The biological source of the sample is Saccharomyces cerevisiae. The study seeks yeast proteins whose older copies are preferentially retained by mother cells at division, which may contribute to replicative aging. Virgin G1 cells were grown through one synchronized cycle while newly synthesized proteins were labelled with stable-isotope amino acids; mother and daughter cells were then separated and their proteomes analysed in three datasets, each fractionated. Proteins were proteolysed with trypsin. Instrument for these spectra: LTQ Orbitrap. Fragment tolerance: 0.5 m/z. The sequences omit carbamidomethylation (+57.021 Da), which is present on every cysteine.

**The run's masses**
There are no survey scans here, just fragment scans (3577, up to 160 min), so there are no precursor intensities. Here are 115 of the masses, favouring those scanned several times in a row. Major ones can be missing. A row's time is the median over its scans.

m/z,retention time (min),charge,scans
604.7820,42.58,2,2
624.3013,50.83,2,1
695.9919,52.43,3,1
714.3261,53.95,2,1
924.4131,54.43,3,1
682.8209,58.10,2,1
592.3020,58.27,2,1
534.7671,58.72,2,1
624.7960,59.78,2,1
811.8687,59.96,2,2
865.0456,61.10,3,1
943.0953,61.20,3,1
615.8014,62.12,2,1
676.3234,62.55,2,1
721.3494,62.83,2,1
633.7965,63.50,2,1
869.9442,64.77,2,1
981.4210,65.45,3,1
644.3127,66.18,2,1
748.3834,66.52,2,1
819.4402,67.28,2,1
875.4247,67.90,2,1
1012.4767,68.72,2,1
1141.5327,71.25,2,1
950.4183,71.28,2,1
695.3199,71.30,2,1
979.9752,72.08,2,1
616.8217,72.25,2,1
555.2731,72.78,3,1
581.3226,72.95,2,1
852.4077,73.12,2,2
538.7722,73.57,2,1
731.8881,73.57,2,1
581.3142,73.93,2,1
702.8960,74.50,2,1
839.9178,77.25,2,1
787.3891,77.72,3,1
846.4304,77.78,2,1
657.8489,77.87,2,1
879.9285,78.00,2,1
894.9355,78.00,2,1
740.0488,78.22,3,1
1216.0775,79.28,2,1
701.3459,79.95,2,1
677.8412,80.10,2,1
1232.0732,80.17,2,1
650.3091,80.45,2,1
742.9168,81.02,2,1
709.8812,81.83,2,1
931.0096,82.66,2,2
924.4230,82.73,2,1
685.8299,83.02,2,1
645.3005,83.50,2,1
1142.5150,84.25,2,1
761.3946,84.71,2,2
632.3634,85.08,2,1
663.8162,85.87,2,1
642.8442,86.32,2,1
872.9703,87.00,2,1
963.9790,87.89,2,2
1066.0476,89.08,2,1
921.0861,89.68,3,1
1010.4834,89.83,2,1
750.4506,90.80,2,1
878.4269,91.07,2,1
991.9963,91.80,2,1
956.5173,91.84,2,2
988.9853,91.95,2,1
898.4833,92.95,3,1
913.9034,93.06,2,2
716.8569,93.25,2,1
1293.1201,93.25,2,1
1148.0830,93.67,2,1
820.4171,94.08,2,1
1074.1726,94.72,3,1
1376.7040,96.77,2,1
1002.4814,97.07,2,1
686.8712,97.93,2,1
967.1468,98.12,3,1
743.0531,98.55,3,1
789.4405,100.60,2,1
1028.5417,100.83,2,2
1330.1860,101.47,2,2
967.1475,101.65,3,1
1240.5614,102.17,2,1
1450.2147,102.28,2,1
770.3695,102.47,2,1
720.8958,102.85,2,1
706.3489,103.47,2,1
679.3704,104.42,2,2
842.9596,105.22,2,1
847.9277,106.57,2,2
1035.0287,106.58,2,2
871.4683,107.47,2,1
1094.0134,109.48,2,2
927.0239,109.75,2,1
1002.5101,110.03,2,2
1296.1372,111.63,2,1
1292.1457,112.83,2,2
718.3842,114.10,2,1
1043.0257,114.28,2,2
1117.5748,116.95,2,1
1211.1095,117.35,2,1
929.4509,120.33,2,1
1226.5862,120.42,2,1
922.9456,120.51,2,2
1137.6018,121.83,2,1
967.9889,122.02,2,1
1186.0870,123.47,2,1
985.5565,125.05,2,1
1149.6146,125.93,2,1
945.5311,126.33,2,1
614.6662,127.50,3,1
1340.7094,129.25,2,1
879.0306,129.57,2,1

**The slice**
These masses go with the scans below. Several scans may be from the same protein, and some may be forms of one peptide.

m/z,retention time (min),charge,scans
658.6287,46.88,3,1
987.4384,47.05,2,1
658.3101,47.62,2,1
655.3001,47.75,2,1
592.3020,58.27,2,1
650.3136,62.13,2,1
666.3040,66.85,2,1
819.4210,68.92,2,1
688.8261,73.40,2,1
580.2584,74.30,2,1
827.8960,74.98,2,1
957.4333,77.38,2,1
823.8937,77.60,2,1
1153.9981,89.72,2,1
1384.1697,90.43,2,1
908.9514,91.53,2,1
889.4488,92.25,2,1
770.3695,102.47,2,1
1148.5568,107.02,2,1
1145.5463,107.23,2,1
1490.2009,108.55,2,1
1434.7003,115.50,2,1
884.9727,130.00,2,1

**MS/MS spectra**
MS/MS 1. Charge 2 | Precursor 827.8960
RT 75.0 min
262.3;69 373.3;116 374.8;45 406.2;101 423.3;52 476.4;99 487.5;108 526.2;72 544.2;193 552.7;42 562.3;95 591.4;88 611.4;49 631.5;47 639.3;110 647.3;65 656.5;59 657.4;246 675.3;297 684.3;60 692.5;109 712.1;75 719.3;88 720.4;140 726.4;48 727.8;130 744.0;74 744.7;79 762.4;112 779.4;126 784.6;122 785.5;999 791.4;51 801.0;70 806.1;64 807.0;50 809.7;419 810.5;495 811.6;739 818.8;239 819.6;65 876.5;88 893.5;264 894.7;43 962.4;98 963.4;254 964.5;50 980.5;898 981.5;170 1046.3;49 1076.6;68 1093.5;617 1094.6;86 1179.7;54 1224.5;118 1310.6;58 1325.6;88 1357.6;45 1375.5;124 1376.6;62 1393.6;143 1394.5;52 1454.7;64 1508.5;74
Potential peptides:
  TVETMISNSTDTIDK | firm, 99%
Source protein: Suppressor of mar1-1 protein (SUM1, P46676)
Fragment assignments:
262.3;69[y2+] 373.3;116[?] 374.8;45[?] 406.2;101[?] 423.3;52[?] 476.4;99[y4+] 487.5;108[?] 526.2;72[?] 544.2;193[b5-H2O+] 552.7;42[?] 562.3;95[b5+] 591.4;88[y5+] 611.4;49[?] 631.5;47[?] 639.3;110[?] 647.3;65[a6+] 656.5;59[?] 657.4;246[b6-H2O+] 675.3;297[b6+ or y6-NH3+] 684.3;60[?] 692.5;109[y6+] 712.1;75[?] 719.3;88[?] 720.4;140[?] 726.4;48[?] 727.8;130[y13++] 744.0;74[?] 744.7;79[?] 762.4;112[b7+] 779.4;126[y7+] 784.6;122[?] 785.5;999[?] 791.4;51[?] 801.0;70[?] 806.1;64[?] 807.0;50[?] 809.7;419[?] 810.5;495[?] 811.6;739[?] 818.8;239[prec-H2O++] 819.6;65[?] 876.5;88[b8+] 893.5;264[y8+] 894.7;43[?] 962.4;98[y9-H2O+] 963.4;254[b9+] 964.5;50[b9+ isotope] 980.5;898[y9+] 981.5;170[y9+ isotope] 1046.3;49[?] 1076.6;68[y10-NH3+] 1093.5;617[y10+] 1094.6;86[y10+ isotope] 1179.7;54[b11+] 1224.5;118[y11+] 1310.6;58[?] 1325.6;88[y12+] 1357.6;45[?] 1375.5;124[?] 1376.6;62[?] 1393.6;143[b13+] 1394.5;52[b13+ isotope] 1454.7;64[y13+] 1508.5;74[?]

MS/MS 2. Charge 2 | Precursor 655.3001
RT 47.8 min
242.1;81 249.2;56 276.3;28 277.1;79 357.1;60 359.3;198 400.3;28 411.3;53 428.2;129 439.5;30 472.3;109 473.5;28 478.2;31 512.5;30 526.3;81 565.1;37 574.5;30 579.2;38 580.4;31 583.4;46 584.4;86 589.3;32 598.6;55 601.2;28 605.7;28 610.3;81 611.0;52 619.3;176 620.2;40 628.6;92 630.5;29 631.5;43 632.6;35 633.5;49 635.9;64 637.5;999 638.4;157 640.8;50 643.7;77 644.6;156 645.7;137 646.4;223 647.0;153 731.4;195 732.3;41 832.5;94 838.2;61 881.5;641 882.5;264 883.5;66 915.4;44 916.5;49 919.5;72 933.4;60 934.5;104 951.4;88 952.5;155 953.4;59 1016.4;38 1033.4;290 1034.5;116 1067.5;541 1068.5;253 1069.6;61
Potential peptides:
  FENSTSGDLPDK | firm, 99%
Source protein: Coatomer subunit gamma (SEC21, P32074)
Fragment assignments:
242.1;81[?] 249.2;56[a2+] 276.3;28[?] 277.1;79[b2+] 357.1;60[?] 359.3;198[y3+] 400.3;28[?] 411.3;53[?] 428.2;129[?] 439.5;30[?] 472.3;109[y4+] 473.5;28[y4+ isotope] 478.2;31[b4+] 512.5;30[?] 526.3;81[?] 565.1;37[?] 574.5;30[?] 579.2;38[b5+] 580.4;31[?] 583.4;46[?] 584.4;86[?] 589.3;32[?] 598.6;55[?] 601.2;28[?] 605.7;28[?] 610.3;81[?] 611.0;52[?] 619.3;176[?] 620.2;40[?] 628.6;92[?] 630.5;29[?] 631.5;43[?] 632.6;35[?] 633.5;49[?] 635.9;64[?] 637.5;999[?] 638.4;157[?] 640.8;50[?] 643.7;77[?] 644.6;156[y6+] 645.7;137[?] 646.4;223[prec-H2O++] 647.0;153[?] 731.4;195[y7+] 732.3;41[y7+ isotope] 832.5;94[y8+] 838.2;61[?] 881.5;641[?] 882.5;264[?] 883.5;66[?] 915.4;44[?] 916.5;49[?] 919.5;72[y9+] 933.4;60[b9-H2O+] 934.5;104[b9-NH3+] 951.4;88[b9+] 952.5;155[?] 953.4;59[?] 1016.4;38[?] 1033.4;290[y10+] 1034.5;116[y10+ isotope] 1067.5;541[?] 1068.5;253[?] 1069.6;61[?]

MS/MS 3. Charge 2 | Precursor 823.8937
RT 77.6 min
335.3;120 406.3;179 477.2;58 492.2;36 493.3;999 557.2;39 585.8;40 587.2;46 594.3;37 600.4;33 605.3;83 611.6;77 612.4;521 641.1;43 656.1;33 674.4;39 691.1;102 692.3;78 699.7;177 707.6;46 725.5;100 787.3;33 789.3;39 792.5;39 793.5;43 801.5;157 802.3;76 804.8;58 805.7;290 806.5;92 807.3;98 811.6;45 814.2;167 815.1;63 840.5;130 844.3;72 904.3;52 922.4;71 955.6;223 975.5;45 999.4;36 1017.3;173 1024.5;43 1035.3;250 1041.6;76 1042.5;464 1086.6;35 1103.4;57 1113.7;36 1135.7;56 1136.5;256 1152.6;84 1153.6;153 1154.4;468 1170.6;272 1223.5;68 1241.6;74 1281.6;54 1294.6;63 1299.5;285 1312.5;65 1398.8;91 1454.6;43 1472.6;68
Potential peptides:
  TFVEQSDDILSACR[+6.0201] | firm, 99%
Source protein: ATP-dependent RNA helicase ROK1 (ROK1, P45818)
Fragment assignments:
335.3;120[?] 406.3;179[?] 477.2;58[b4+] 492.2;36[?] 493.3;999[?] 557.2;39[?] 585.8;40[y10++] 587.2;46[b5-H2O+] 594.3;37[y5-H2O+] 600.4;33[?] 605.3;83[b5+] 611.6;77[?] 612.4;521[y5+] 641.1;43[?] 656.1;33[?] 674.4;39[b6-H2O+] 691.1;102[y12-H2O++] 692.3;78[?] 699.7;177[y12++] 707.6;46[y6-H2O+] 725.5;100[y6+] 787.3;33[?] 789.3;39[b7-H2O+] 792.5;39[?] 793.5;43[?] 801.5;157[?] 802.3;76[?] 804.8;58[?] 805.7;290[?] 806.5;92[?] 807.3;98[b7+] 811.6;45[?] 814.2;167[?] 815.1;63[?] 840.5;130[y7+] 844.3;72[?] 904.3;52[b8-H2O+] 922.4;71[b8+] 955.6;223[y8+] 975.5;45[?] 999.4;36[?] 1017.3;173[?] 1024.5;43[y9-H2O+] 1035.3;250[b9+] 1041.6;76[?] 1042.5;464[y9+] 1086.6;35[?] 1103.4;57[?] 1113.7;36[?] 1135.7;56[?] 1136.5;256[?] 1152.6;84[y10-H2O+] 1153.6;153[y10-NH3+] 1154.4;468[?] 1170.6;272[y10+] 1223.5;68[?] 1241.6;74[?] 1281.6;54[y11-H2O+] 1294.6;63[?] 1299.5;285[y11+] 1312.5;65[?] 1398.8;91[y12+] 1454.6;43[?] 1472.6;68[?]

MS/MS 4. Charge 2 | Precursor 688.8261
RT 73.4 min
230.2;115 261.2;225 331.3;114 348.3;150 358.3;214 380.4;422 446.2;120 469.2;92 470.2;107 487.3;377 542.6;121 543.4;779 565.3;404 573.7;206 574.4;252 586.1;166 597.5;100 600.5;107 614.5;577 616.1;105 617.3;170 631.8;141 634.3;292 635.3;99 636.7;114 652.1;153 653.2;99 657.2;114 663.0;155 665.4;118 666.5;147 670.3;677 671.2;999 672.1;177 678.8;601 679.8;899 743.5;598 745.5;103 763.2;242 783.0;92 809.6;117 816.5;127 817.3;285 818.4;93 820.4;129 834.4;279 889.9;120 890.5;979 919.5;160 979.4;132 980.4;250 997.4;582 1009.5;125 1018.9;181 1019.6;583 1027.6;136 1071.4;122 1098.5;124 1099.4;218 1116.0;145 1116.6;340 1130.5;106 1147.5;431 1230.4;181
Potential peptides:
  NDQEFEAYLNK[+6.0201] | firm, 99%
Source protein: NAD-specific glutamate dehydrogenase (GDH2, P33327)
Fragment assignments:
230.2;115[b2+] 261.2;225[?] 331.3;114[?] 348.3;150[?] 358.3;214[b3+] 380.4;422[y3+] 446.2;120[?] 469.2;92[b4-H2O+] 470.2;107[b4-NH3+] 487.3;377[b4+] 542.6;121[?] 543.4;779[y4+] 565.3;404[?] 573.7;206[?] 574.4;252[y9++] 586.1;166[?] 597.5;100[?] 600.5;107[?] 614.5;577[y5+] 616.1;105[?] 617.3;170[b5-NH3+] 631.8;141[?] 634.3;292[b5+] 635.3;99[b5+ isotope] 636.7;114[?] 652.1;153[?] 653.2;99[?] 657.2;114[?] 663.0;155[?] 665.4;118[?] 666.5;147[?] 670.3;677[?] 671.2;999[?] 672.1;177[?] 678.8;601[?] 679.8;899[prec-H2O++] 743.5;598[y6+] 745.5;103[?] 763.2;242[b6+] 783.0;92[?] 809.6;117[?] 816.5;127[?] 817.3;285[b7-NH3+] 818.4;93[b7-NH3+ isotope] 820.4;129[?] 834.4;279[b7+] 889.9;120[?] 890.5;979[y7+] 919.5;160[?] 979.4;132[b8-H2O+] 980.4;250[b8-NH3+] 997.4;582[b8+] 1009.5;125[?] 1018.9;181[?] 1019.6;583[y8+] 1027.6;136[?] 1071.4;122[?] 1098.5;124[?] 1099.4;218[?] 1116.0;145[?] 1116.6;340[?] 1130.5;106[?] 1147.5;431[y9+] 1230.4;181[?]

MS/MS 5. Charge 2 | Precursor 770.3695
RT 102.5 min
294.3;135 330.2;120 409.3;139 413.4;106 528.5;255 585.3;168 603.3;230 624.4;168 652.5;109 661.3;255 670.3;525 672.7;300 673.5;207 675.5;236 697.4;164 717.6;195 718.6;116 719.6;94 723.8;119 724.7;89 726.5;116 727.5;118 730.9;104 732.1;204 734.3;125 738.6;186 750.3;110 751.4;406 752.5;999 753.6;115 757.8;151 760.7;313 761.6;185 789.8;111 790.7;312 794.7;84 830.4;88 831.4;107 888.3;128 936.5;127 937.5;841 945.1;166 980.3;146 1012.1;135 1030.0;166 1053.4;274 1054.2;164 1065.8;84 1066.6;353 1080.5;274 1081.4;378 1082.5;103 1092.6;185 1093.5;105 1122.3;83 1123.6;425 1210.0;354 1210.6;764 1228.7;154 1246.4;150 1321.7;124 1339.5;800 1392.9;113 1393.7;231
Potential peptides:
  SIESGEFDFDLFK[+6.0201] | firm, 99%
Source protein: Nucleoporin NUP192 (NUP192, P47054)
Fragment assignments:
294.3;135[?] 330.2;120[b3+] 409.3;139[?] 413.4;106[y3+] 528.5;255[y4+] 585.3;168[b6-H2O+] 603.3;230[b6+] 624.4;168[?] 652.5;109[?] 661.3;255[?] 670.3;525[y11++] 672.7;300[?] 673.5;207[?] 675.5;236[y5+] 697.4;164[?] 717.6;195[?] 718.6;116[?] 719.6;94[?] 723.8;119[?] 724.7;89[?] 726.5;116[?] 727.5;118[?] 730.9;104[?] 732.1;204[?] 734.3;125[?] 738.6;186[?] 750.3;110[b7+] 751.4;406[?] 752.5;999[?] 753.6;115[?] 757.8;151[?] 760.7;313[?] 761.6;185[?] 789.8;111[?] 790.7;312[y6+] 794.7;84[?] 830.4;88[?] 831.4;107[?] 888.3;128[?] 936.5;127[?] 937.5;841[y7+] 945.1;166[?] 980.3;146[?] 1012.1;135[?] 1030.0;166[?] 1053.4;274[?] 1054.2;164[?] 1065.8;84[?] 1066.6;353[y8+] 1080.5;274[?] 1081.4;378[?] 1082.5;103[?] 1092.6;185[?] 1093.5;105[?] 1122.3;83[?] 1123.6;425[y9+] 1210.0;354[?] 1210.6;764[y10+] 1228.7;154[?] 1246.4;150[?] 1321.7;124[y11-H2O+] 1339.5;800[?] 1392.9;113[?] 1393.7;231[?]

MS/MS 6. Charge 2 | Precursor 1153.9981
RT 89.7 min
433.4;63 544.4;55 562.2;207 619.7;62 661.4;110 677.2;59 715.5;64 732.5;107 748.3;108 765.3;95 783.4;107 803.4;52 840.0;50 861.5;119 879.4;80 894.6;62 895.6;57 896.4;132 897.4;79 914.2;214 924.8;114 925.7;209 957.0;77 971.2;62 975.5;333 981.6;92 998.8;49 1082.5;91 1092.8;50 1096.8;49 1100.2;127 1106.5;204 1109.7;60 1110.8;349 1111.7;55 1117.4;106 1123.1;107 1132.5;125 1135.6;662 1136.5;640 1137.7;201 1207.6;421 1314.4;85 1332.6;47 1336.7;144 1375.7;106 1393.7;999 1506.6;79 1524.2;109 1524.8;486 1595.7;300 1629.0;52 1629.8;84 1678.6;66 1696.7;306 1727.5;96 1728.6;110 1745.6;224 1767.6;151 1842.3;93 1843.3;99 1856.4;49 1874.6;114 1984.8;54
Potential peptides:
  FNDYATAMGETMNEAVEQTGK | firm, 99%
Source protein: Lethal(2) giant larvae protein homolog SRO7 (SRO7, Q12038)
Fragment assignments:
433.4;63[y4+] 544.4;55[y5-H2O+] 562.2;207[y5+] 619.7;62[?] 661.4;110[y6+] 677.2;59[?] 715.5;64[y7-NH3+] 732.5;107[y7+] 748.3;108[?] 765.3;95[b7-H2O+] 783.4;107[b7+] 803.4;52[?] 840.0;50[y16-H2O++] 861.5;119[y8+] 879.4;80[?] 894.6;62[?] 895.6;57[?] 896.4;132[b8-H2O+] 897.4;79[?] 914.2;214[b8+] 924.8;114[?] 925.7;209[?] 957.0;77[y18-H2O++] 971.2;62[b9+] 975.5;333[y9+] 981.6;92[?] 998.8;49[?] 1082.5;91[b10-H2O+] 1092.8;50[?] 1096.8;49[?] 1100.2;127[b10+] 1106.5;204[y10+] 1109.7;60[?] 1110.8;349[?] 1111.7;55[?] 1117.4;106[?] 1123.1;107[?] 1132.5;125[?] 1135.6;662[?] 1136.5;640[?] 1137.7;201[?] 1207.6;421[y11+] 1314.4;85[b12-H2O+] 1332.6;47[b12+] 1336.7;144[y12+] 1375.7;106[y13-H2O+] 1393.7;999[y13+] 1506.6;79[y14-H2O+] 1524.2;109[?] 1524.8;486[y14+] 1595.7;300[y15+] 1629.0;52[?] 1629.8;84[?] 1678.6;66[y16-H2O+] 1696.7;306[y16+] 1727.5;96[?] 1728.6;110[?] 1745.6;224[b16+] 1767.6;151[y17+] 1842.3;93[?] 1843.3;99[?] 1856.4;49[?] 1874.6;114[b17+] 1984.8;54[b18-H2O+]

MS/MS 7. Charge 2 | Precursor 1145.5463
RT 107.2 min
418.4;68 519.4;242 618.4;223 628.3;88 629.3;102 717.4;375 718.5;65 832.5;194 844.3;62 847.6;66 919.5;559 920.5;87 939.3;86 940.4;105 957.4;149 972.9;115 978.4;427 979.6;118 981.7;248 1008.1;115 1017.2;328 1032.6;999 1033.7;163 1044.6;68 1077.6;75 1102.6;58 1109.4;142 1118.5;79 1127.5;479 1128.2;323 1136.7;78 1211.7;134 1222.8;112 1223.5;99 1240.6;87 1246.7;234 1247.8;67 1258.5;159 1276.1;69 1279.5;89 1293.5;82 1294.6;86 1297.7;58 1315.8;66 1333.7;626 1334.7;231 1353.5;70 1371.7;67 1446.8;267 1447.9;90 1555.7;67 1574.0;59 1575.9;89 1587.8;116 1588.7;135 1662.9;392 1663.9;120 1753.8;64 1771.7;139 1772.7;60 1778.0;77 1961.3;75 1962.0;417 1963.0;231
Potential peptides:
  CPAPSDSEISTILSDVVTNER | firm, 99%
Source protein: Replication factor C subunit 5 (RFC5, P38251)
Fragment assignments:
418.4;68[y3+] 519.4;242[y4+] 618.4;223[y5+] 628.3;88[b6+] 629.3;102[?] 717.4;375[y6+] 718.5;65[y6+ isotope] 832.5;194[y7+] 844.3;62[b8+] 847.6;66[?] 919.5;559[y8+] 920.5;87[y8+ isotope] 939.3;86[b9-H2O+] 940.4;105[b9-NH3+] 957.4;149[b9+] 972.9;115[?] 978.4;427[?] 979.6;118[?] 981.7;248[y18++] 1008.1;115[y19-H2O++] 1017.2;328[y19++] 1032.6;999[y9+] 1033.7;163[y9+ isotope] 1044.6;68[b10+] 1077.6;75[?] 1102.6;58[?] 1109.4;142[?] 1118.5;79[?] 1127.5;479[b11-H2O+] 1128.2;323[?] 1136.7;78[prec-H2O++] 1211.7;134[?] 1222.8;112[?] 1223.5;99[?] 1240.6;87[b12-H2O+] 1246.7;234[y11+] 1247.8;67[y11+ isotope] 1258.5;159[b12+] 1276.1;69[?] 1279.5;89[?] 1293.5;82[?] 1294.6;86[?] 1297.7;58[?] 1315.8;66[y12-H2O+] 1333.7;626[y12+] 1334.7;231[y12+ isotope] 1353.5;70[b13-H2O+] 1371.7;67[b13+] 1446.8;267[y13+] 1447.9;90[y13+ isotope] 1555.7;67[b15-H2O+] 1574.0;59[?] 1575.9;89[y14+] 1587.8;116[?] 1588.7;135[?] 1662.9;392[y15+] 1663.9;120[y15+ isotope] 1753.8;64[b17-H2O+] 1771.7;139[?] 1772.7;60[?] 1778.0;77[y16+] 1961.3;75[?] 1962.0;417[y18+] 1963.0;231[y18+ isotope]

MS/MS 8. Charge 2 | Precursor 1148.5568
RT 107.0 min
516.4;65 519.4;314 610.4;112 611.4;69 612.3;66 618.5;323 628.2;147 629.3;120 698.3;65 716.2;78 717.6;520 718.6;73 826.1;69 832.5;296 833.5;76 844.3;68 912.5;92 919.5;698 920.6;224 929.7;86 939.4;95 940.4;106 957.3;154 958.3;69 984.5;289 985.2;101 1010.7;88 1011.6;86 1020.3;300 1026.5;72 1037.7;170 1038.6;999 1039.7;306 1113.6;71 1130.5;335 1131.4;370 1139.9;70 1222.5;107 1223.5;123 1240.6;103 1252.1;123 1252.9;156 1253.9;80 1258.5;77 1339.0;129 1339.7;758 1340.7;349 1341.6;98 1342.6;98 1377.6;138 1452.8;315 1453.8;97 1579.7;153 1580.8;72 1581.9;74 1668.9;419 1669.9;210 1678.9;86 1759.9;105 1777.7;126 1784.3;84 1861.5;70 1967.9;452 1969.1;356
Relative to scan 7, the neutral mass is about 6.02 Da heavier. The peaks in common include that scan's b6+, b8+, b9+ and b12+. Moved by the same mass: scan 7's y9+ to 1038.6, y12+ to 1339.7, y13+ to 1452.8, y15+ to 1668.9, y18+ to 1967.9.
Potential peptides:
  CPAPSDSEISTILSDVVTNER[+6.0201] | good, 90%
Source protein: Replication factor C subunit 5 (RFC5, P38251)
Fragment assignments:
516.4;65[?] 519.4;314[?] 610.4;112[?] 611.4;69[?] 612.3;66[?] 618.5;323[?] 628.2;147[b6+] 629.3;120[?] 698.3;65[b7-NH3+] 716.2;78[?] 717.6;520[?] 718.6;73[?] 826.1;69[y15-H2O++] 832.5;296[?] 833.5;76[?] 844.3;68[b8+] 912.5;92[?] 919.5;698[?] 920.6;224[?] 929.7;86[?] 939.4;95[b9-H2O+] 940.4;106[b9-NH3+] 957.3;154[b9+] 958.3;69[b9+ isotope] 984.5;289[y18++] 985.2;101[?] 1010.7;88[?] 1011.6;86[?] 1020.3;300[y19++] 1026.5;72[b10-H2O+] 1037.7;170[?] 1038.6;999[y9+] 1039.7;306[y9+ isotope] 1113.6;71[?] 1130.5;335[?] 1131.4;370[?] 1139.9;70[?] 1222.5;107[?] 1223.5;123[?] 1240.6;103[b12-H2O+] 1252.1;123[?] 1252.9;156[?] 1253.9;80[?] 1258.5;77[b12+] 1339.0;129[?] 1339.7;758[y12+] 1340.7;349[y12+ isotope] 1341.6;98[?] 1342.6;98[?] 1377.6;138[?] 1452.8;315[y13+] 1453.8;97[y13+ isotope] 1579.7;153[?] 1580.8;72[?] 1581.9;74[?] 1668.9;419[y15+] 1669.9;210[y15+ isotope] 1678.9;86[?] 1759.9;105[?] 1777.7;126[?] 1784.3;84[?] 1861.5;70[?] 1967.9;452[y18+] 1969.1;356[y18+ isotope]

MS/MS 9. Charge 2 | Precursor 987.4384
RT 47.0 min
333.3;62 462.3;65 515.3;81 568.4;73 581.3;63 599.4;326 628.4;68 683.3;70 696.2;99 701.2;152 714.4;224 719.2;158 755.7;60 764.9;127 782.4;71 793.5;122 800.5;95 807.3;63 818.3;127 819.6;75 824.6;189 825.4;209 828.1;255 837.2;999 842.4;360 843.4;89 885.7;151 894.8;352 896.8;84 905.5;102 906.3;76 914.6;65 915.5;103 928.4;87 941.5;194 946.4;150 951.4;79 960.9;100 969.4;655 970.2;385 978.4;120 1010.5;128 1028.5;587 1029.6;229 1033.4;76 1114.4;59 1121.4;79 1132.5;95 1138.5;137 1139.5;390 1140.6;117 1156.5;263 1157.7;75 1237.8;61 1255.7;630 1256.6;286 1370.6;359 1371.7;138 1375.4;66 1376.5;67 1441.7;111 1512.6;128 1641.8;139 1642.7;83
Potential peptides:
  GEDSGSADVQSVQDHESVK | firm, 99%
Source protein: Cell wall assembly regulator SMI1 (SMI1, P32566)
Fragment assignments:
333.3;62[y3+] 462.3;65[y4+] 515.3;81[?] 568.4;73[?] 581.3;63[y5-H2O+] 599.4;326[y5+] 628.4;68[y11++] 683.3;70[?] 696.2;99[?] 701.2;152[b8-H2O+] 714.4;224[y6+] 719.2;158[b8+] 755.7;60[?] 764.9;127[y14++] 782.4;71[?] 793.5;122[y15++] 800.5;95[?] 807.3;63[?] 818.3;127[b9+] 819.6;75[?] 824.6;189[?] 825.4;209[y7-NH3+] 828.1;255[y16-H2O++] 837.2;999[y16++] 842.4;360[y7+] 843.4;89[y7+ isotope] 885.7;151[?] 894.8;352[y17++] 896.8;84[?] 905.5;102[?] 906.3;76[?] 914.6;65[b18++] 915.5;103[?] 928.4;87[b10-H2O+] 941.5;194[y8+] 946.4;150[b10+] 951.4;79[?] 960.9;100[?] 969.4;655[?] 970.2;385[?] 978.4;120[prec-H2O++] 1010.5;128[y9-H2O+] 1028.5;587[y9+] 1029.6;229[y9+ isotope] 1033.4;76[b11+] 1114.4;59[b12-H2O+] 1121.4;79[?] 1132.5;95[b12+] 1138.5;137[y10-H2O+] 1139.5;390[y10-NH3+] 1140.6;117[y10-NH3+ isotope] 1156.5;263[y10+] 1157.7;75[y10+ isotope] 1237.8;61[y11-H2O+] 1255.7;630[y11+] 1256.6;286[y11+ isotope] 1370.6;359[y12+] 1371.7;138[y12+ isotope] 1375.4;66[?] 1376.5;67[?] 1441.7;111[y13+] 1512.6;128[b15+] 1641.8;139[b16+] 1642.7;83[b16+ isotope]

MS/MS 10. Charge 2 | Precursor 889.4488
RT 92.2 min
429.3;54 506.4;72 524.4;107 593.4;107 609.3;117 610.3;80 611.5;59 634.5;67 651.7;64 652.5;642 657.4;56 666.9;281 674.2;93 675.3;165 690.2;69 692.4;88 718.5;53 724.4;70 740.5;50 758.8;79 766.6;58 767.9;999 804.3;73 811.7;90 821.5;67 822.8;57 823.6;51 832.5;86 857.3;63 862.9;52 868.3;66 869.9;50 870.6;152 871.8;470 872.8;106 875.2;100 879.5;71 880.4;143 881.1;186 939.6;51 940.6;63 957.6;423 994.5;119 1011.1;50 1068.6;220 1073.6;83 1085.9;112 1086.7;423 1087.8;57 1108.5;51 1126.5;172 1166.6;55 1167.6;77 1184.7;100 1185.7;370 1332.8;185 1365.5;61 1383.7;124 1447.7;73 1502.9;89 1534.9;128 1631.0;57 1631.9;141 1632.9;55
Potential peptides:
  NESDFVEALDK[+6.0201]ELEK[+6.0201] | firm, 99%
Source protein: Vacuolar transporter chaperone 3 complex subunit 3 (VTC3, Q02725)
Fragment assignments:
429.3;54[b4-NH3+] 506.4;72[y4-H2O+] 524.4;107[y4+] 593.4;107[b5+ or y10++] 609.3;117[?] 610.3;80[?] 611.5;59[?] 634.5;67[?] 651.7;64[?] 652.5;642[?] 657.4;56[?] 666.9;281[y11++] 674.2;93[b6-H2O+] 675.3;165[b6-NH3+] 690.2;69[?] 692.4;88[b6+] 718.5;53[?] 724.4;70[y12++] 740.5;50[?] 758.8;79[?] 766.6;58[?] 767.9;999[y13++] 804.3;73[b7-NH3+] 811.7;90[?] 821.5;67[b7+] 822.8;57[?] 823.6;51[?] 832.5;86[y14++] 857.3;63[?] 862.9;52[?] 868.3;66[?] 869.9;50[?] 870.6;152[?] 871.8;470[?] 872.8;106[?] 875.2;100[?] 879.5;71[?] 880.4;143[prec-H2O++] 881.1;186[?] 939.6;51[y8-H2O+] 940.6;63[y8-NH3+] 957.6;423[y8+] 994.5;119[?] 1011.1;50[?] 1068.6;220[y9-H2O+] 1073.6;83[?] 1085.9;112[?] 1086.7;423[y9+] 1087.8;57[y9+ isotope] 1108.5;51[?] 1126.5;172[?] 1166.6;55[?] 1167.6;77[?] 1184.7;100[?] 1185.7;370[y10+] 1332.8;185[y11+] 1365.5;61[?] 1383.7;124[b12+] 1447.7;73[y12+] 1502.9;89[?] 1534.9;128[y13+] 1631.0;57[?] 1631.9;141[?] 1632.9;55[?]

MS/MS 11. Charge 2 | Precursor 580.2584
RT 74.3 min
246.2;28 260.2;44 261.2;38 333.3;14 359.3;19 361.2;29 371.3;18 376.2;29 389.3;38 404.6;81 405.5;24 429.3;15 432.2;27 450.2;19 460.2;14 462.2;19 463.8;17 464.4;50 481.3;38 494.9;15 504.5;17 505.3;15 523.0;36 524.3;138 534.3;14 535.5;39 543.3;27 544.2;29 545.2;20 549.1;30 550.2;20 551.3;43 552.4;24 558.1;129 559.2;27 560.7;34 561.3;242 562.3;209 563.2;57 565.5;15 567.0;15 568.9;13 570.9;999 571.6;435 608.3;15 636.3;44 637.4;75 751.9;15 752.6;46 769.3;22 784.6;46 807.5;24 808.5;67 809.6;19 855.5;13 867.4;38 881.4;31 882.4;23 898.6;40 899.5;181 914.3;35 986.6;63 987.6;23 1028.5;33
Potential peptides:
  MEDFIYDAR | firm, 99%
Source protein: Histone acetyltransferase GCN5 (GCN5, Q03330)
Fragment assignments:
246.2;28[y2+] 260.2;44[?] 261.2;38[b2+] 333.3;14[?] 359.3;19[?] 361.2;29[y3+] 371.3;18[?] 376.2;29[b3+] 389.3;38[?] 404.6;81[?] 405.5;24[?] 429.3;15[?] 432.2;27[?] 450.2;19[?] 460.2;14[?] 462.2;19[?] 463.8;17[?] 464.4;50[?] 481.3;38[?] 494.9;15[?] 504.5;17[?] 505.3;15[?] 523.0;36[?] 524.3;138[y4+] 534.3;14[?] 535.5;39[?] 543.3;27[?] 544.2;29[?] 545.2;20[?] 549.1;30[?] 550.2;20[?] 551.3;43[?] 552.4;24[?] 558.1;129[?] 559.2;27[?] 560.7;34[?] 561.3;242[?] 562.3;209[?] 563.2;57[?] 565.5;15[?] 567.0;15[?] 568.9;13[?] 570.9;999[prec-H2O++] 571.6;435[?] 608.3;15[?] 636.3;44[b5+] 637.4;75[y5+] 751.9;15[?] 752.6;46[?] 769.3;22[?] 784.6;46[y6+] 807.5;24[?] 808.5;67[?] 809.6;19[?] 855.5;13[?] 867.4;38[?] 881.4;31[?] 882.4;23[?] 898.6;40[?] 899.5;181[y7+] 914.3;35[b7+] 986.6;63[?] 987.6;23[?] 1028.5;33[y8+]

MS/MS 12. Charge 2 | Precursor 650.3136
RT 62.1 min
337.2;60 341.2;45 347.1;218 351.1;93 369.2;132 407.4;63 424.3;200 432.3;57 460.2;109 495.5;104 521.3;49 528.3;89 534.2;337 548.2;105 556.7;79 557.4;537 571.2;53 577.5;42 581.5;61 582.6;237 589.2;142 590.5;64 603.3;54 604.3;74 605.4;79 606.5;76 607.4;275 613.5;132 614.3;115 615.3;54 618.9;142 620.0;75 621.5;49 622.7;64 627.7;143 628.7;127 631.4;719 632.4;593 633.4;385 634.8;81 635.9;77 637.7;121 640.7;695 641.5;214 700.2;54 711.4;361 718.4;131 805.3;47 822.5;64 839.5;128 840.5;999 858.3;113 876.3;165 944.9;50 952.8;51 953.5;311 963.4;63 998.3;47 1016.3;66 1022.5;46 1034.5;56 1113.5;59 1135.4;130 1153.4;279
Potential peptides:
  ADCIEESASALK[+6.0201] | firm, 99%
Source protein: Probable GTPase-activating protein GYL1 (GYL1, Q04322)
Fragment assignments:
337.2;60[y3+] 341.2;45[?] 347.1;218[b3+] 351.1;93[?] 369.2;132[?] 407.4;63[y4-NH3+] 424.3;200[y4+] 432.3;57[a4+] 460.2;109[b4+] 495.5;104[y5+] 521.3;49[?] 528.3;89[?] 534.2;337[?] 548.2;105[?] 556.7;79[?] 557.4;537[y10++] 571.2;53[b5-H2O+] 577.5;42[?] 581.5;61[?] 582.6;237[?] 589.2;142[b5+] 590.5;64[?] 603.3;54[?] 604.3;74[?] 605.4;79[?] 606.5;76[?] 607.4;275[?] 613.5;132[?] 614.3;115[?] 615.3;54[?] 618.9;142[?] 620.0;75[?] 621.5;49[?] 622.7;64[?] 627.7;143[?] 628.7;127[?] 631.4;719[?] 632.4;593[?] 633.4;385[?] 634.8;81[?] 635.9;77[?] 637.7;121[?] 640.7;695[?] 641.5;214[?] 700.2;54[b6-H2O+] 711.4;361[y7+] 718.4;131[b6+] 805.3;47[b7+] 822.5;64[y8-H2O+] 839.5;128[?] 840.5;999[y8+] 858.3;113[b8-H2O+] 876.3;165[b8+] 944.9;50[?] 952.8;51[?] 953.5;311[y9+] 963.4;63[b9+] 998.3;47[?] 1016.3;66[b10-H2O+] 1022.5;46[?] 1034.5;56[b10+] 1113.5;59[y10+] 1135.4;130[?] 1153.4;279[?]

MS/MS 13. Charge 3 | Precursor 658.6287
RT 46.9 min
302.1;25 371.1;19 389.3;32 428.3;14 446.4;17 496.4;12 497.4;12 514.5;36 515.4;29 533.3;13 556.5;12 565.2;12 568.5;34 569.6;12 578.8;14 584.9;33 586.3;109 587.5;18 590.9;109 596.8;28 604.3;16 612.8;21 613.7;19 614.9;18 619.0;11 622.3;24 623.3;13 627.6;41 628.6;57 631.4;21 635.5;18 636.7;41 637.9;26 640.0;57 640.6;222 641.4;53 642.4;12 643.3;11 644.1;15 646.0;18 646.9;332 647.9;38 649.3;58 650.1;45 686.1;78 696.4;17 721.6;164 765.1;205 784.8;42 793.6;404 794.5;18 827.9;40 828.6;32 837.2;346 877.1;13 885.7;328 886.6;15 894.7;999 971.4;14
The same neutral mass as scan 9, at another charge and at about the same time. The peaks in common include that scan's y11++, y14++, y15++, y16++ and y17++.
Potential peptides:
  GEDSGSADVQSVQDHESVK | firm, 99%
Source protein: Cell wall assembly regulator SMI1 (SMI1, P32566)
Fragment assignments:
302.1;25[b3+] 371.1;19[?] 389.3;32[b4+] 428.3;14[?] 446.4;17[?] 496.4;12[?] 497.4;12[?] 514.5;36[?] 515.4;29[?] 533.3;13[?] 556.5;12[?] 565.2;12[?] 568.5;34[?] 569.6;12[?] 578.8;14[?] 584.9;33[?] 586.3;109[b7-H2O+] 587.5;18[b7-H2O+ isotope] 590.9;109[y17-H2O+++] 596.8;28[?] 604.3;16[?] 612.8;21[?] 613.7;19[?] 614.9;18[?] 619.0;11[?] 622.3;24[?] 623.3;13[?] 627.6;41[?] 628.6;57[y11++] 631.4;21[?] 635.5;18[?] 636.7;41[?] 637.9;26[?] 640.0;57[?] 640.6;222[?] 641.4;53[?] 642.4;12[?] 643.3;11[?] 644.1;15[?] 646.0;18[?] 646.9;332[?] 647.9;38[?] 649.3;58[?] 650.1;45[?] 686.1;78[y12++] 696.4;17[?] 721.6;164[y13++] 765.1;205[y14++] 784.8;42[?] 793.6;404[y15++] 794.5;18[?] 827.9;40[?] 828.6;32[?] 837.2;346[y16++] 877.1;13[?] 885.7;328[?] 886.6;15[?] 894.7;999[y17++] 971.4;14[?]

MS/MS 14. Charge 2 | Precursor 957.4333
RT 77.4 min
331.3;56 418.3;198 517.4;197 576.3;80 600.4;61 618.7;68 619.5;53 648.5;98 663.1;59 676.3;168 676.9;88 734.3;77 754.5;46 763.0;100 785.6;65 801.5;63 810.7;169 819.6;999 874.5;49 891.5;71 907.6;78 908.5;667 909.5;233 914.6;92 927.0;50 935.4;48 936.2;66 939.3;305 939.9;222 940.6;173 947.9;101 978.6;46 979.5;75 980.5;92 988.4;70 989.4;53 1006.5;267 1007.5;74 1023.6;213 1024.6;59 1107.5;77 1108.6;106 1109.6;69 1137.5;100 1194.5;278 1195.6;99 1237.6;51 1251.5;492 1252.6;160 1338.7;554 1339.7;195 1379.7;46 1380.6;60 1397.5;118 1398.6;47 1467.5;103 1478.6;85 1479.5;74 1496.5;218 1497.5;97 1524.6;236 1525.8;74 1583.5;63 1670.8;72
Potential peptides:
  FEIGESGGNDPYMVSSPK | firm, 99%
Source protein: Regulatory protein MIG1 (MIG1, P27705)
Fragment assignments:
331.3;56[y3+] 418.3;198[y4+] 517.4;197[y5+] 576.3;80[b5+] 600.4;61[?] 618.7;68[?] 619.5;53[?] 648.5;98[y6+] 663.1;59[b6+] 676.3;168[?] 676.9;88[?] 734.3;77[y14++] 754.5;46[?] 763.0;100[y15++] 785.6;65[?] 801.5;63[?] 810.7;169[?] 819.6;999[y16++] 874.5;49[b9-NH3+] 891.5;71[?] 907.6;78[?] 908.5;667[y8+] 909.5;233[y8+ isotope] 914.6;92[?] 927.0;50[?] 935.4;48[?] 936.2;66[?] 939.3;305[?] 939.9;222[?] 940.6;173[?] 947.9;101[?] 978.6;46[?] 979.5;75[?] 980.5;92[?] 988.4;70[b10-H2O+] 989.4;53[?] 1006.5;267[b10+ or y9-NH3+] 1007.5;74[?] 1023.6;213[y9+] 1024.6;59[y9+ isotope] 1107.5;77[?] 1108.6;106[?] 1109.6;69[?] 1137.5;100[y10+] 1194.5;278[y11+] 1195.6;99[y11+ isotope] 1237.6;51[?] 1251.5;492[y12+] 1252.6;160[y12+ isotope] 1338.7;554[y13+] 1339.7;195[y13+ isotope] 1379.7;46[b13-H2O+] 1380.6;60[b13-NH3+] 1397.5;118[b13+] 1398.6;47[b13+ isotope] 1467.5;103[y14+] 1478.6;85[b14-H2O+] 1479.5;74[?] 1496.5;218[b14+] 1497.5;97[b14+ isotope] 1524.6;236[y15+] 1525.8;74[y15+ isotope] 1583.5;63[b15+] 1670.8;72[b16+]

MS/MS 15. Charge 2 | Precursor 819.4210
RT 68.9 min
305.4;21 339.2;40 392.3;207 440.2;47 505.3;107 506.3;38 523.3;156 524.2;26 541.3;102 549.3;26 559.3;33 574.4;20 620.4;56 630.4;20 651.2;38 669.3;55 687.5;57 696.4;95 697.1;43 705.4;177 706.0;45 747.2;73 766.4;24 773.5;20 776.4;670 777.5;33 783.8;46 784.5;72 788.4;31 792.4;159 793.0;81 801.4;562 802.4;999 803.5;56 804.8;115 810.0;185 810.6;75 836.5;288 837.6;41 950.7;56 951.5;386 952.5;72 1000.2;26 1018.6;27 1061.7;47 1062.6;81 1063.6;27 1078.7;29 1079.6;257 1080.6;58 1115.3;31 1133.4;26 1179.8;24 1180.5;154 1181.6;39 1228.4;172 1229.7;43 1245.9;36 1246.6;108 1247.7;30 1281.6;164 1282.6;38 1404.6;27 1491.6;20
Potential peptides:
  EVQTTQDPLDISASK[+6.0201] | good, 90%
Source protein: Transposon Ty1-BL Gag-Pol polyprotein (TY1B-BL, Q12490) (or a close relative)
Fragment assignments:
305.4;21[?] 339.2;40[b3-H2O+] 392.3;207[?] 440.2;47[b4-H2O+] 505.3;107[?] 506.3;38[?] 523.3;156[?] 524.2;26[?] 541.3;102[b5-H2O+] 549.3;26[?] 559.3;33[b5+] 574.4;20[?] 620.4;56[?] 630.4;20[?] 651.2;38[?] 669.3;55[b6-H2O+] 687.5;57[b6+] 696.4;95[y13-H2O++] 697.1;43[?] 705.4;177[y13++] 706.0;45[?] 747.2;73[?] 766.4;24[?] 773.5;20[?] 776.4;670[?] 777.5;33[?] 783.8;46[?] 784.5;72[?] 788.4;31[?] 792.4;159[?] 793.0;81[?] 801.4;562[?] 802.4;999[b7+] 803.5;56[b7+ isotope] 804.8;115[?] 810.0;185[?] 810.6;75[prec-H2O++] 836.5;288[y8+] 837.6;41[y8+ isotope] 950.7;56[?] 951.5;386[y9+] 952.5;72[y9+ isotope] 1000.2;26[?] 1018.6;27[?] 1061.7;47[y10-H2O+] 1062.6;81[y10-NH3+] 1063.6;27[y10-NH3+ isotope] 1078.7;29[?] 1079.6;257[y10+] 1080.6;58[y10+ isotope] 1115.3;31[?] 1133.4;26[?] 1179.8;24[?] 1180.5;154[y11+] 1181.6;39[y11+ isotope] 1228.4;172[?] 1229.7;43[?] 1245.9;36[?] 1246.6;108[?] 1247.7;30[?] 1281.6;164[y12+] 1282.6;38[y12+ isotope] 1404.6;27[?] 1491.6;20[?]

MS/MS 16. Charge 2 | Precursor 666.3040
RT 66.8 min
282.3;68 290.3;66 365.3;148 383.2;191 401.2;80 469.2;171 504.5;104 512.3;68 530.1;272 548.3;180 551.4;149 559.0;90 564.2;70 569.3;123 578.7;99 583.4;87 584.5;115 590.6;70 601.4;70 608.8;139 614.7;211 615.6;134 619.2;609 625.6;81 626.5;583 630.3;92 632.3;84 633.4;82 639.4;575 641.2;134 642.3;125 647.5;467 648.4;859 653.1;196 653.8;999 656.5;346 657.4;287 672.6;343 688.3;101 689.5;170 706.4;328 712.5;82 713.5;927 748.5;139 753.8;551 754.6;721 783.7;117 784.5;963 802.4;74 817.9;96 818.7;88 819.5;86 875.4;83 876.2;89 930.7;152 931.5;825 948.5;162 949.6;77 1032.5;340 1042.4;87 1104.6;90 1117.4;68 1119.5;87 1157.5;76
Potential peptides:
  DPSTFASGCLDR[+6.0201] | firm, 99%
Source protein: Coatomer subunit beta' (SEC27, P41811)
Fragment assignments:
282.3;68[b3-H2O+] 290.3;66[?] 365.3;148[?] 383.2;191[b4-H2O+] 401.2;80[b4+] 469.2;171[?] 504.5;104[?] 512.3;68[?] 530.1;272[?] 548.3;180[b5+] 551.4;149[y4-H2O+ or y10-H2O++] 559.0;90[?] 564.2;70[?] 569.3;123[y4+] 578.7;99[?] 583.4;87[?] 584.5;115[?] 590.6;70[?] 601.4;70[b6-H2O+] 608.8;139[?] 614.7;211[?] 615.6;134[?] 619.2;609[b6+] 625.6;81[?] 626.5;583[y5+] 630.3;92[?] 632.3;84[?] 633.4;82[?] 639.4;575[?] 641.2;134[?] 642.3;125[?] 647.5;467[?] 648.4;859[?] 653.1;196[?] 653.8;999[?] 656.5;346[?] 657.4;287[?] 672.6;343[?] 688.3;101[b7-H2O+] 689.5;170[?] 706.4;328[b7+] 712.5;82[?] 713.5;927[y6+] 748.5;139[?] 753.8;551[?] 754.6;721[?] 783.7;117[?] 784.5;963[y7+] 802.4;74[?] 817.9;96[?] 818.7;88[?] 819.5;86[?] 875.4;83[?] 876.2;89[?] 930.7;152[?] 931.5;825[y8+] 948.5;162[?] 949.6;77[?] 1032.5;340[y9+] 1042.4;87[?] 1104.6;90[?] 1117.4;68[?] 1119.5;87[y10+] 1157.5;76[?]

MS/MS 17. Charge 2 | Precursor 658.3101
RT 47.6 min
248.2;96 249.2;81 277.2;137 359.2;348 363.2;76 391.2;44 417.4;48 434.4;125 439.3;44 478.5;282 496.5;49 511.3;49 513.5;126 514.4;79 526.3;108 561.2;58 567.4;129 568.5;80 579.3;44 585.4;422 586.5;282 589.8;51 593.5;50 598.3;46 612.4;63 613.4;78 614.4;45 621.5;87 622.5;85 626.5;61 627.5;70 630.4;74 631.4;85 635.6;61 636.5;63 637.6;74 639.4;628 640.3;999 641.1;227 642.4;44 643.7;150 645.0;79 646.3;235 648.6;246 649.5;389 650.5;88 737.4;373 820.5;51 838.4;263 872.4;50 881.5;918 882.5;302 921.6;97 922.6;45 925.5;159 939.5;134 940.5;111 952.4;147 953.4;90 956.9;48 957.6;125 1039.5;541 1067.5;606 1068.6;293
Compared with scan 2, this peptide measures about 6.02 Da heavier. Shared peaks include scan 2's b2+ and b5+. Shifted by that mass: scan 2's y4+ to 478.5, y7+ to 737.4, y9+ to 925.5, y10+ to 1039.5.
Potential peptides:
  FENSTSGDLPDK[+6.0201] | firm, 99%
Source protein: Coatomer subunit gamma (SEC21, P32074)
Fragment assignments:
248.2;96[?] 249.2;81[?] 277.2;137[b2+] 359.2;348[?] 363.2;76[a3+] 391.2;44[b3+] 417.4;48[?] 434.4;125[?] 439.3;44[?] 478.5;282[y4+] 496.5;49[?] 511.3;49[?] 513.5;126[?] 514.4;79[?] 526.3;108[?] 561.2;58[b5-H2O+] 567.4;129[?] 568.5;80[?] 579.3;44[b5+] 585.4;422[?] 586.5;282[?] 589.8;51[?] 593.5;50[y5+] 598.3;46[?] 612.4;63[?] 613.4;78[?] 614.4;45[?] 621.5;87[?] 622.5;85[?] 626.5;61[?] 627.5;70[?] 630.4;74[?] 631.4;85[?] 635.6;61[?] 636.5;63[?] 637.6;74[?] 639.4;628[?] 640.3;999[?] 641.1;227[?] 642.4;44[?] 643.7;150[?] 645.0;79[?] 646.3;235[?] 648.6;246[?] 649.5;389[prec-H2O++] 650.5;88[?] 737.4;373[y7+] 820.5;51[?] 838.4;263[y8+ or b8+] 872.4;50[?] 881.5;918[?] 882.5;302[?] 921.6;97[?] 922.6;45[?] 925.5;159[y9+] 939.5;134[?] 940.5;111[?] 952.4;147[?] 953.4;90[?] 956.9;48[?] 957.6;125[?] 1039.5;541[y10+] 1067.5;606[?] 1068.6;293[?]

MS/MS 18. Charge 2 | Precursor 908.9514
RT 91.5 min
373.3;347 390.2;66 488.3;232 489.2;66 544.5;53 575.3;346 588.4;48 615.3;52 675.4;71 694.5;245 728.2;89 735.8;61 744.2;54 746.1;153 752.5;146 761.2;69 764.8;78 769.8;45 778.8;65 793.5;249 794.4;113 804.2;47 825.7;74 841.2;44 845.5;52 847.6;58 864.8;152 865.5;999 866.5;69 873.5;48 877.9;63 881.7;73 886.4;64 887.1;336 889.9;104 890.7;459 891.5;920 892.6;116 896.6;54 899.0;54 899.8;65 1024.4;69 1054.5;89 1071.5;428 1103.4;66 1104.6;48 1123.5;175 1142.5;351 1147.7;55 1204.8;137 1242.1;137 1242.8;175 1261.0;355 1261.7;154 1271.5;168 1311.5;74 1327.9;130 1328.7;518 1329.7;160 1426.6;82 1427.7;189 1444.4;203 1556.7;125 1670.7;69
Potential peptides:
  FIEVGEAYDVLSDPEK[+6.0201] | firm, 99%
Source protein: DnaJ-related protein SCJ1 (SCJ1, P25303)
Fragment assignments:
373.3;347[?] 390.2;66[b3+] 488.3;232[?] 489.2;66[b4+] 544.5;53[?] 575.3;346[?] 588.4;48[?] 615.3;52[?] 675.4;71[b6+] 694.5;245[y6+] 728.2;89[b7-H2O+] 735.8;61[?] 744.2;54[?] 746.1;153[?] 752.5;146[?] 761.2;69[?] 764.8;78[?] 769.8;45[y14-H2O++] 778.8;65[y14++] 793.5;249[y7+] 794.4;113[y7+ isotope] 804.2;47[?] 825.7;74[?] 841.2;44[?] 845.5;52[?] 847.6;58[?] 864.8;152[?] 865.5;999[?] 866.5;69[?] 873.5;48[?] 877.9;63[?] 881.7;73[?] 886.4;64[?] 887.1;336[?] 889.9;104[?] 890.7;459[?] 891.5;920[?] 892.6;116[?] 896.6;54[?] 899.0;54[?] 899.8;65[?] 1024.4;69[b9+] 1054.5;89[y9-NH3+] 1071.5;428[y9+] 1103.4;66[?] 1104.6;48[?] 1123.5;175[b10+] 1142.5;351[y10+] 1147.7;55[?] 1204.8;137[?] 1242.1;137[?] 1242.8;175[?] 1261.0;355[?] 1261.7;154[?] 1271.5;168[y11+] 1311.5;74[y12-NH3+] 1327.9;130[?] 1328.7;518[y12+] 1329.7;160[y12+ isotope] 1426.6;82[?] 1427.7;189[y13+] 1444.4;203[?] 1556.7;125[y14+] 1670.7;69[?]

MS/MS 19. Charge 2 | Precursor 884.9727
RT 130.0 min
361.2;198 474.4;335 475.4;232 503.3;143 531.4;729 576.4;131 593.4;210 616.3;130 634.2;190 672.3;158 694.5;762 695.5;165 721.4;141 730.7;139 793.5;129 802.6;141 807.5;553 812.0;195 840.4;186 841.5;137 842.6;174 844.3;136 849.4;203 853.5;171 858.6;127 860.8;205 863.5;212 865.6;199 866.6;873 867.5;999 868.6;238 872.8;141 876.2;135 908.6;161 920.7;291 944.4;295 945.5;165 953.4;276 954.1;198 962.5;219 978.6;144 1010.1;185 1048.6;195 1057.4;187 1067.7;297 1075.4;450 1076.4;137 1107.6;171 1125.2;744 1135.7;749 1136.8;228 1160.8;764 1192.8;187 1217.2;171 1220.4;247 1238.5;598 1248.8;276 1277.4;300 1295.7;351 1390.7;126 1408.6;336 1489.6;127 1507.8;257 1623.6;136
Potential peptides:
  EYDILSQILYGLVDK | firm, 99%
Source protein: Nucleoporin NUP192 (NUP192, P47054)
Fragment assignments:
361.2;198[y3+] 474.4;335[y4+] 475.4;232[?] 503.3;143[b4-H2O+] 531.4;729[y5+] 576.4;131[?] 593.4;210[?] 616.3;130[b5-H2O+] 634.2;190[b5+] 672.3;158[?] 694.5;762[y6+] 695.5;165[y6+ isotope] 721.4;141[b6+] 730.7;139[?] 793.5;129[?] 802.6;141[?] 807.5;553[y7+] 812.0;195[?] 840.4;186[?] 841.5;137[?] 842.6;174[?] 844.3;136[?] 849.4;203[b7+] 853.5;171[?] 858.6;127[?] 860.8;205[?] 863.5;212[?] 865.6;199[?] 866.6;873[?] 867.5;999[?] 868.6;238[?] 872.8;141[?] 876.2;135[prec-H2O++] 908.6;161[?] 920.7;291[y8+] 944.4;295[b8-H2O+] 945.5;165[?] 953.4;276[?] 954.1;198[?] 962.5;219[b8+] 978.6;144[?] 1010.1;185[?] 1048.6;195[y9+] 1057.4;187[?] 1067.7;297[?] 1075.4;450[b9+] 1076.4;137[b9+ isotope] 1107.6;171[?] 1125.2;744[?] 1135.7;749[y10+] 1136.8;228[y10+ isotope] 1160.8;764[?] 1192.8;187[?] 1217.2;171[?] 1220.4;247[?] 1238.5;598[b10+] 1248.8;276[y11+] 1277.4;300[?] 1295.7;351[b11+] 1390.7;126[b12-H2O+] 1408.6;336[b12+] 1489.6;127[?] 1507.8;257[b13+] 1623.6;136[?]

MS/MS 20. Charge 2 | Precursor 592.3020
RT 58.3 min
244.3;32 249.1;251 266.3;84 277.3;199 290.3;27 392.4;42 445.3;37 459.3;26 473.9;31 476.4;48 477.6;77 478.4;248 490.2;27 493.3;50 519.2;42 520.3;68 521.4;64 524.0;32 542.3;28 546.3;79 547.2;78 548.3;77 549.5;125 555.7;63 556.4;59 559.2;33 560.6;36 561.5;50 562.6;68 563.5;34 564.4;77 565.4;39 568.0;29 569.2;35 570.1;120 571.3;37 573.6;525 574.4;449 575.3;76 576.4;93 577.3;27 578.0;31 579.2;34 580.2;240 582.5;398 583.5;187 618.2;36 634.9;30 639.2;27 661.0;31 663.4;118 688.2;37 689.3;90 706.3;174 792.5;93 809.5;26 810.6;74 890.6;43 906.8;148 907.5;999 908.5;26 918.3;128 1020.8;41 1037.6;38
Potential peptides:
  YIDENAPDLK[+6.0201] | firm, 99%
Source protein: Transcription factor PDR1 (PDR1, P12383)
Fragment assignments:
244.3;32[?] 249.1;251[a2+] 266.3;84[y2+] 277.3;199[b2+] 290.3;27[?] 392.4;42[b3+] 445.3;37[?] 459.3;26[?] 473.9;31[?] 476.4;48[?] 477.6;77[?] 478.4;248[y4+] 490.2;27[?] 493.3;50[a4+] 519.2;42[?] 520.3;68[?] 521.4;64[?] 524.0;32[?] 542.3;28[?] 546.3;79[?] 547.2;78[?] 548.3;77[?] 549.5;125[y5+] 555.7;63[?] 556.4;59[?] 559.2;33[?] 560.6;36[?] 561.5;50[?] 562.6;68[?] 563.5;34[?] 564.4;77[?] 565.4;39[?] 568.0;29[?] 569.2;35[?] 570.1;120[?] 571.3;37[?] 573.6;525[?] 574.4;449[?] 575.3;76[?] 576.4;93[?] 577.3;27[?] 578.0;31[?] 579.2;34[?] 580.2;240[?] 582.5;398[?] 583.5;187[?] 618.2;36[?] 634.9;30[?] 639.2;27[?] 661.0;31[?] 663.4;118[y6+] 688.2;37[?] 689.3;90[b6-NH3+] 706.3;174[b6+] 792.5;93[y7+] 809.5;26[?] 810.6;74[?] 890.6;43[?] 906.8;148[?] 907.5;999[y8+] 908.5;26[y8+ isotope] 918.3;128[b8+] 1020.8;41[?] 1037.6;38[?]

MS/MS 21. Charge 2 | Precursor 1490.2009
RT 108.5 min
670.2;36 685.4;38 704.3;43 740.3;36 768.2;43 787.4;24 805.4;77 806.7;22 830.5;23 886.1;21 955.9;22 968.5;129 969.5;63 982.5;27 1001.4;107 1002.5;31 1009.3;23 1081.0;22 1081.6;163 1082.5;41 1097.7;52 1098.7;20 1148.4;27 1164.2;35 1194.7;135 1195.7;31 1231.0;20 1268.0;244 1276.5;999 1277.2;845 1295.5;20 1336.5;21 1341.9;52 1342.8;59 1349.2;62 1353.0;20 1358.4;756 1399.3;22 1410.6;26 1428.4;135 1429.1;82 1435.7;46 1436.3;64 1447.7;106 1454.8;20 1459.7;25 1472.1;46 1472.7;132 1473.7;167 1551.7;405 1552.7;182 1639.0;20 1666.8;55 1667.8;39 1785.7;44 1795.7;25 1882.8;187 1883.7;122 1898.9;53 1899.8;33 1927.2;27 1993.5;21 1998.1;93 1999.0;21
Potential peptides:
  TYYPCTPVDSEDPLFLLYTSGSTGAPK | firm, 99%
Source protein: Acetyl-coenzyme A synthetase 1 (ACS1, Q01574)
Fragment assignments:
670.2;36[?] 685.4;38[b5+] 704.3;43[y8+] 740.3;36[?] 768.2;43[b6-H2O+] 787.4;24[y9-H2O+] 805.4;77[y9+] 806.7;22[?] 830.5;23[?] 886.1;21[?] 955.9;22[?] 968.5;129[y10+] 969.5;63[y10+ isotope] 982.5;27[b8+] 1001.4;107[?] 1002.5;31[?] 1009.3;23[?] 1081.0;22[?] 1081.6;163[y11+] 1082.5;41[y11+ isotope] 1097.7;52[?] 1098.7;20[?] 1148.4;27[y22++] 1164.2;35[?] 1194.7;135[y12+] 1195.7;31[y12+ isotope] 1231.0;20[?] 1268.0;244[?] 1276.5;999[y24++] 1277.2;845[?] 1295.5;20[b11-H2O+] 1336.5;21[?] 1341.9;52[?] 1342.8;59[?] 1349.2;62[?] 1353.0;20[?] 1358.4;756[y25++] 1399.3;22[?] 1410.6;26[b12-H2O+] 1428.4;135[b12+] 1429.1;82[?] 1435.7;46[?] 1436.3;64[?] 1447.7;106[?] 1454.8;20[y14+] 1459.7;25[?] 1472.1;46[?] 1472.7;132[?] 1473.7;167[?] 1551.7;405[y15+] 1552.7;182[y15+ isotope] 1639.0;20[?] 1666.8;55[y16+] 1667.8;39[y16+ isotope] 1785.7;44[b15+] 1795.7;25[?] 1882.8;187[y18+] 1883.7;122[y18+ isotope] 1898.9;53[b16+] 1899.8;33[b16+ isotope] 1927.2;27[?] 1993.5;21[?] 1998.1;93[y19+] 1999.0;21[y19+ isotope]

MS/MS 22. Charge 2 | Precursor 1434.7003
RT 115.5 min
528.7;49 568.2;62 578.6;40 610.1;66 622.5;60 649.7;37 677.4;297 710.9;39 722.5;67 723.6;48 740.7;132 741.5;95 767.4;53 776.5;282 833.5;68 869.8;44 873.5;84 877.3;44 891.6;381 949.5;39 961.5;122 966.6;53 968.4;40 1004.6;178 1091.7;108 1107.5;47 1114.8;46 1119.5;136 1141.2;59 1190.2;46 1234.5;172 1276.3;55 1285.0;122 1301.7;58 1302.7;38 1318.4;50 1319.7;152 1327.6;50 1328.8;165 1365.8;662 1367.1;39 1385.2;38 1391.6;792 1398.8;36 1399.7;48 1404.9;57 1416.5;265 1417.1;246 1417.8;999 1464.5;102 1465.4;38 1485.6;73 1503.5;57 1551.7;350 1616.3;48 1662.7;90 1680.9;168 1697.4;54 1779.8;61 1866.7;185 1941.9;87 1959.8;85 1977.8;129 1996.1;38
Potential peptides:
  VLSANTTAPFSVESVMDDIDVSSQLSR | firm, 99%
Source protein: Heat shock protein homolog SSE2 (SSE2, P32590)
Fragment assignments:
528.7;49[?] 568.2;62[b6-H2O+] 578.6;40[?] 610.1;66[?] 622.5;60[?] 649.7;37[?] 677.4;297[y6+] 710.9;39[?] 722.5;67[?] 723.6;48[?] 740.7;132[?] 741.5;95[b8-NH3+] 767.4;53[y14-H2O++] 776.5;282[y7+] 833.5;68[?] 869.8;44[?] 873.5;84[y8-H2O+] 877.3;44[?] 891.6;381[y8+] 949.5;39[?] 961.5;122[?] 966.6;53[?] 968.4;40[?] 1004.6;178[y9+] 1091.7;108[y20++] 1107.5;47[?] 1114.8;46[?] 1119.5;136[y10+] 1141.2;59[?] 1190.2;46[?] 1234.5;172[y11+] 1276.3;55[?] 1285.0;122[y24++] 1301.7;58[?] 1302.7;38[?] 1318.4;50[?] 1319.7;152[y25-H2O++] 1327.6;50[?] 1328.8;165[y25++] 1365.8;662[y12+] 1367.1;39[?] 1385.2;38[y26++] 1391.6;792[?] 1398.8;36[?] 1399.7;48[?] 1404.9;57[b14+] 1416.5;265[?] 1417.1;246[?] 1417.8;999[?] 1464.5;102[y13+] 1465.4;38[y13+ isotope] 1485.6;73[b15-H2O+] 1503.5;57[?] 1551.7;350[y14+] 1616.3;48[?] 1662.7;90[y15-H2O+] 1680.9;168[y15+] 1697.4;54[?] 1779.8;61[y16+] 1866.7;185[y17+] 1941.9;87[?] 1959.8;85[b19-H2O+] 1977.8;129[b19+] 1996.1;38[?]

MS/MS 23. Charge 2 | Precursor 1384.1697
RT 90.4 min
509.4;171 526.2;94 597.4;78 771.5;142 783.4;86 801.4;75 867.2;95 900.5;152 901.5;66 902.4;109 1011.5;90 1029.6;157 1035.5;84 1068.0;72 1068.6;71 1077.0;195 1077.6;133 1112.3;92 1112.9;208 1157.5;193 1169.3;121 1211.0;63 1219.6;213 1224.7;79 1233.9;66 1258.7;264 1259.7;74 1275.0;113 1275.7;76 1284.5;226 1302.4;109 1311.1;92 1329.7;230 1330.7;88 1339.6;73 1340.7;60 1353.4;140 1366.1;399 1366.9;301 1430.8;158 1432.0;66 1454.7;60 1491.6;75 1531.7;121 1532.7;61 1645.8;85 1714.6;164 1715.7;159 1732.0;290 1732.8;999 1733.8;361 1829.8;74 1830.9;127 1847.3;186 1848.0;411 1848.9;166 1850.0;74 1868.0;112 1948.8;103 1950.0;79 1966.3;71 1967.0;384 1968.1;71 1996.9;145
Potential peptides: no reliable match

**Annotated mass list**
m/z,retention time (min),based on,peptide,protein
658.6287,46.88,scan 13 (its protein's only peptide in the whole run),GEDSGSADVQSVQDHESVK,SMI1 (rests on one peptide)
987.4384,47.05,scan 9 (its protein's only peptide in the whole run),GEDSGSADVQSVQDHESVK,SMI1 (rests on one peptide)
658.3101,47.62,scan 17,FENSTSGDLPDK[+6.0201],SEC21
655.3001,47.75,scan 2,FENSTSGDLPDK,SEC21
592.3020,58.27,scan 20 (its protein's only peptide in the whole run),YIDENAPDLK[+6.0201],PDR1 (rests on one peptide)
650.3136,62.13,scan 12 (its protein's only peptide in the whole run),ADCIEESASALK[+6.0201],GYL1 (rests on one peptide)
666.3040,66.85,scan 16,DPSTFASGCLDR[+6.0201],SEC27
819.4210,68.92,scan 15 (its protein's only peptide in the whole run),EVQTTQDPLDISASK[+6.0201],TY1B-BL (or a close relative) (rests on one peptide)
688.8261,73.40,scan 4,NDQEFEAYLNK[+6.0201],GDH2
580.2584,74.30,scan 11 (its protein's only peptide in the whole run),MEDFIYDAR,GCN5 (rests on one peptide)
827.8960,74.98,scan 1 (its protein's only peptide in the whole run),TVETMISNSTDTIDK,SUM1 (rests on one peptide)
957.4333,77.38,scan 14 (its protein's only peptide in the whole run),FEIGESGGNDPYMVSSPK,MIG1 (rests on one peptide)
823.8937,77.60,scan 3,TFVEQSDDILSACR[+6.0201],ROK1
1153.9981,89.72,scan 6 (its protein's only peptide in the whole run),FNDYATAMGETMNEAVEQTGK,SRO7 (rests on one peptide)
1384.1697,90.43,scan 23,unknown,-
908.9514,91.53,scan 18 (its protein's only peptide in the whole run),FIEVGEAYDVLSDPEK[+6.0201],SCJ1 (rests on one peptide)
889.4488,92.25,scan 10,NESDFVEALDK[+6.0201]ELEK[+6.0201],VTC3
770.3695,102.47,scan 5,SIESGEFDFDLFK[+6.0201],NUP192
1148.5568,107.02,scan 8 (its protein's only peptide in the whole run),CPAPSDSEISTILSDVVTNER[+6.0201],RFC5 (rests on one peptide)
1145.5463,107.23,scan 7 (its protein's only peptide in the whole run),CPAPSDSEISTILSDVVTNER,RFC5 (rests on one peptide)
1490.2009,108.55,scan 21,TYYPCTPVDSEDPLFLLYTSGSTGAPK,ACS1
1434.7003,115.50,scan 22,VLSANTTAPFSVESVMDDIDVSSQLSR,SSE2
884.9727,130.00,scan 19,EYDILSQILYGLVDK,NUP192

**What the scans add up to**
- Scans 5 and 19: 2 peptides of Nucleoporin NUP192 (NUP192, P47054). These scans cover residues 14-26 and 189-203 of its 1683 residues.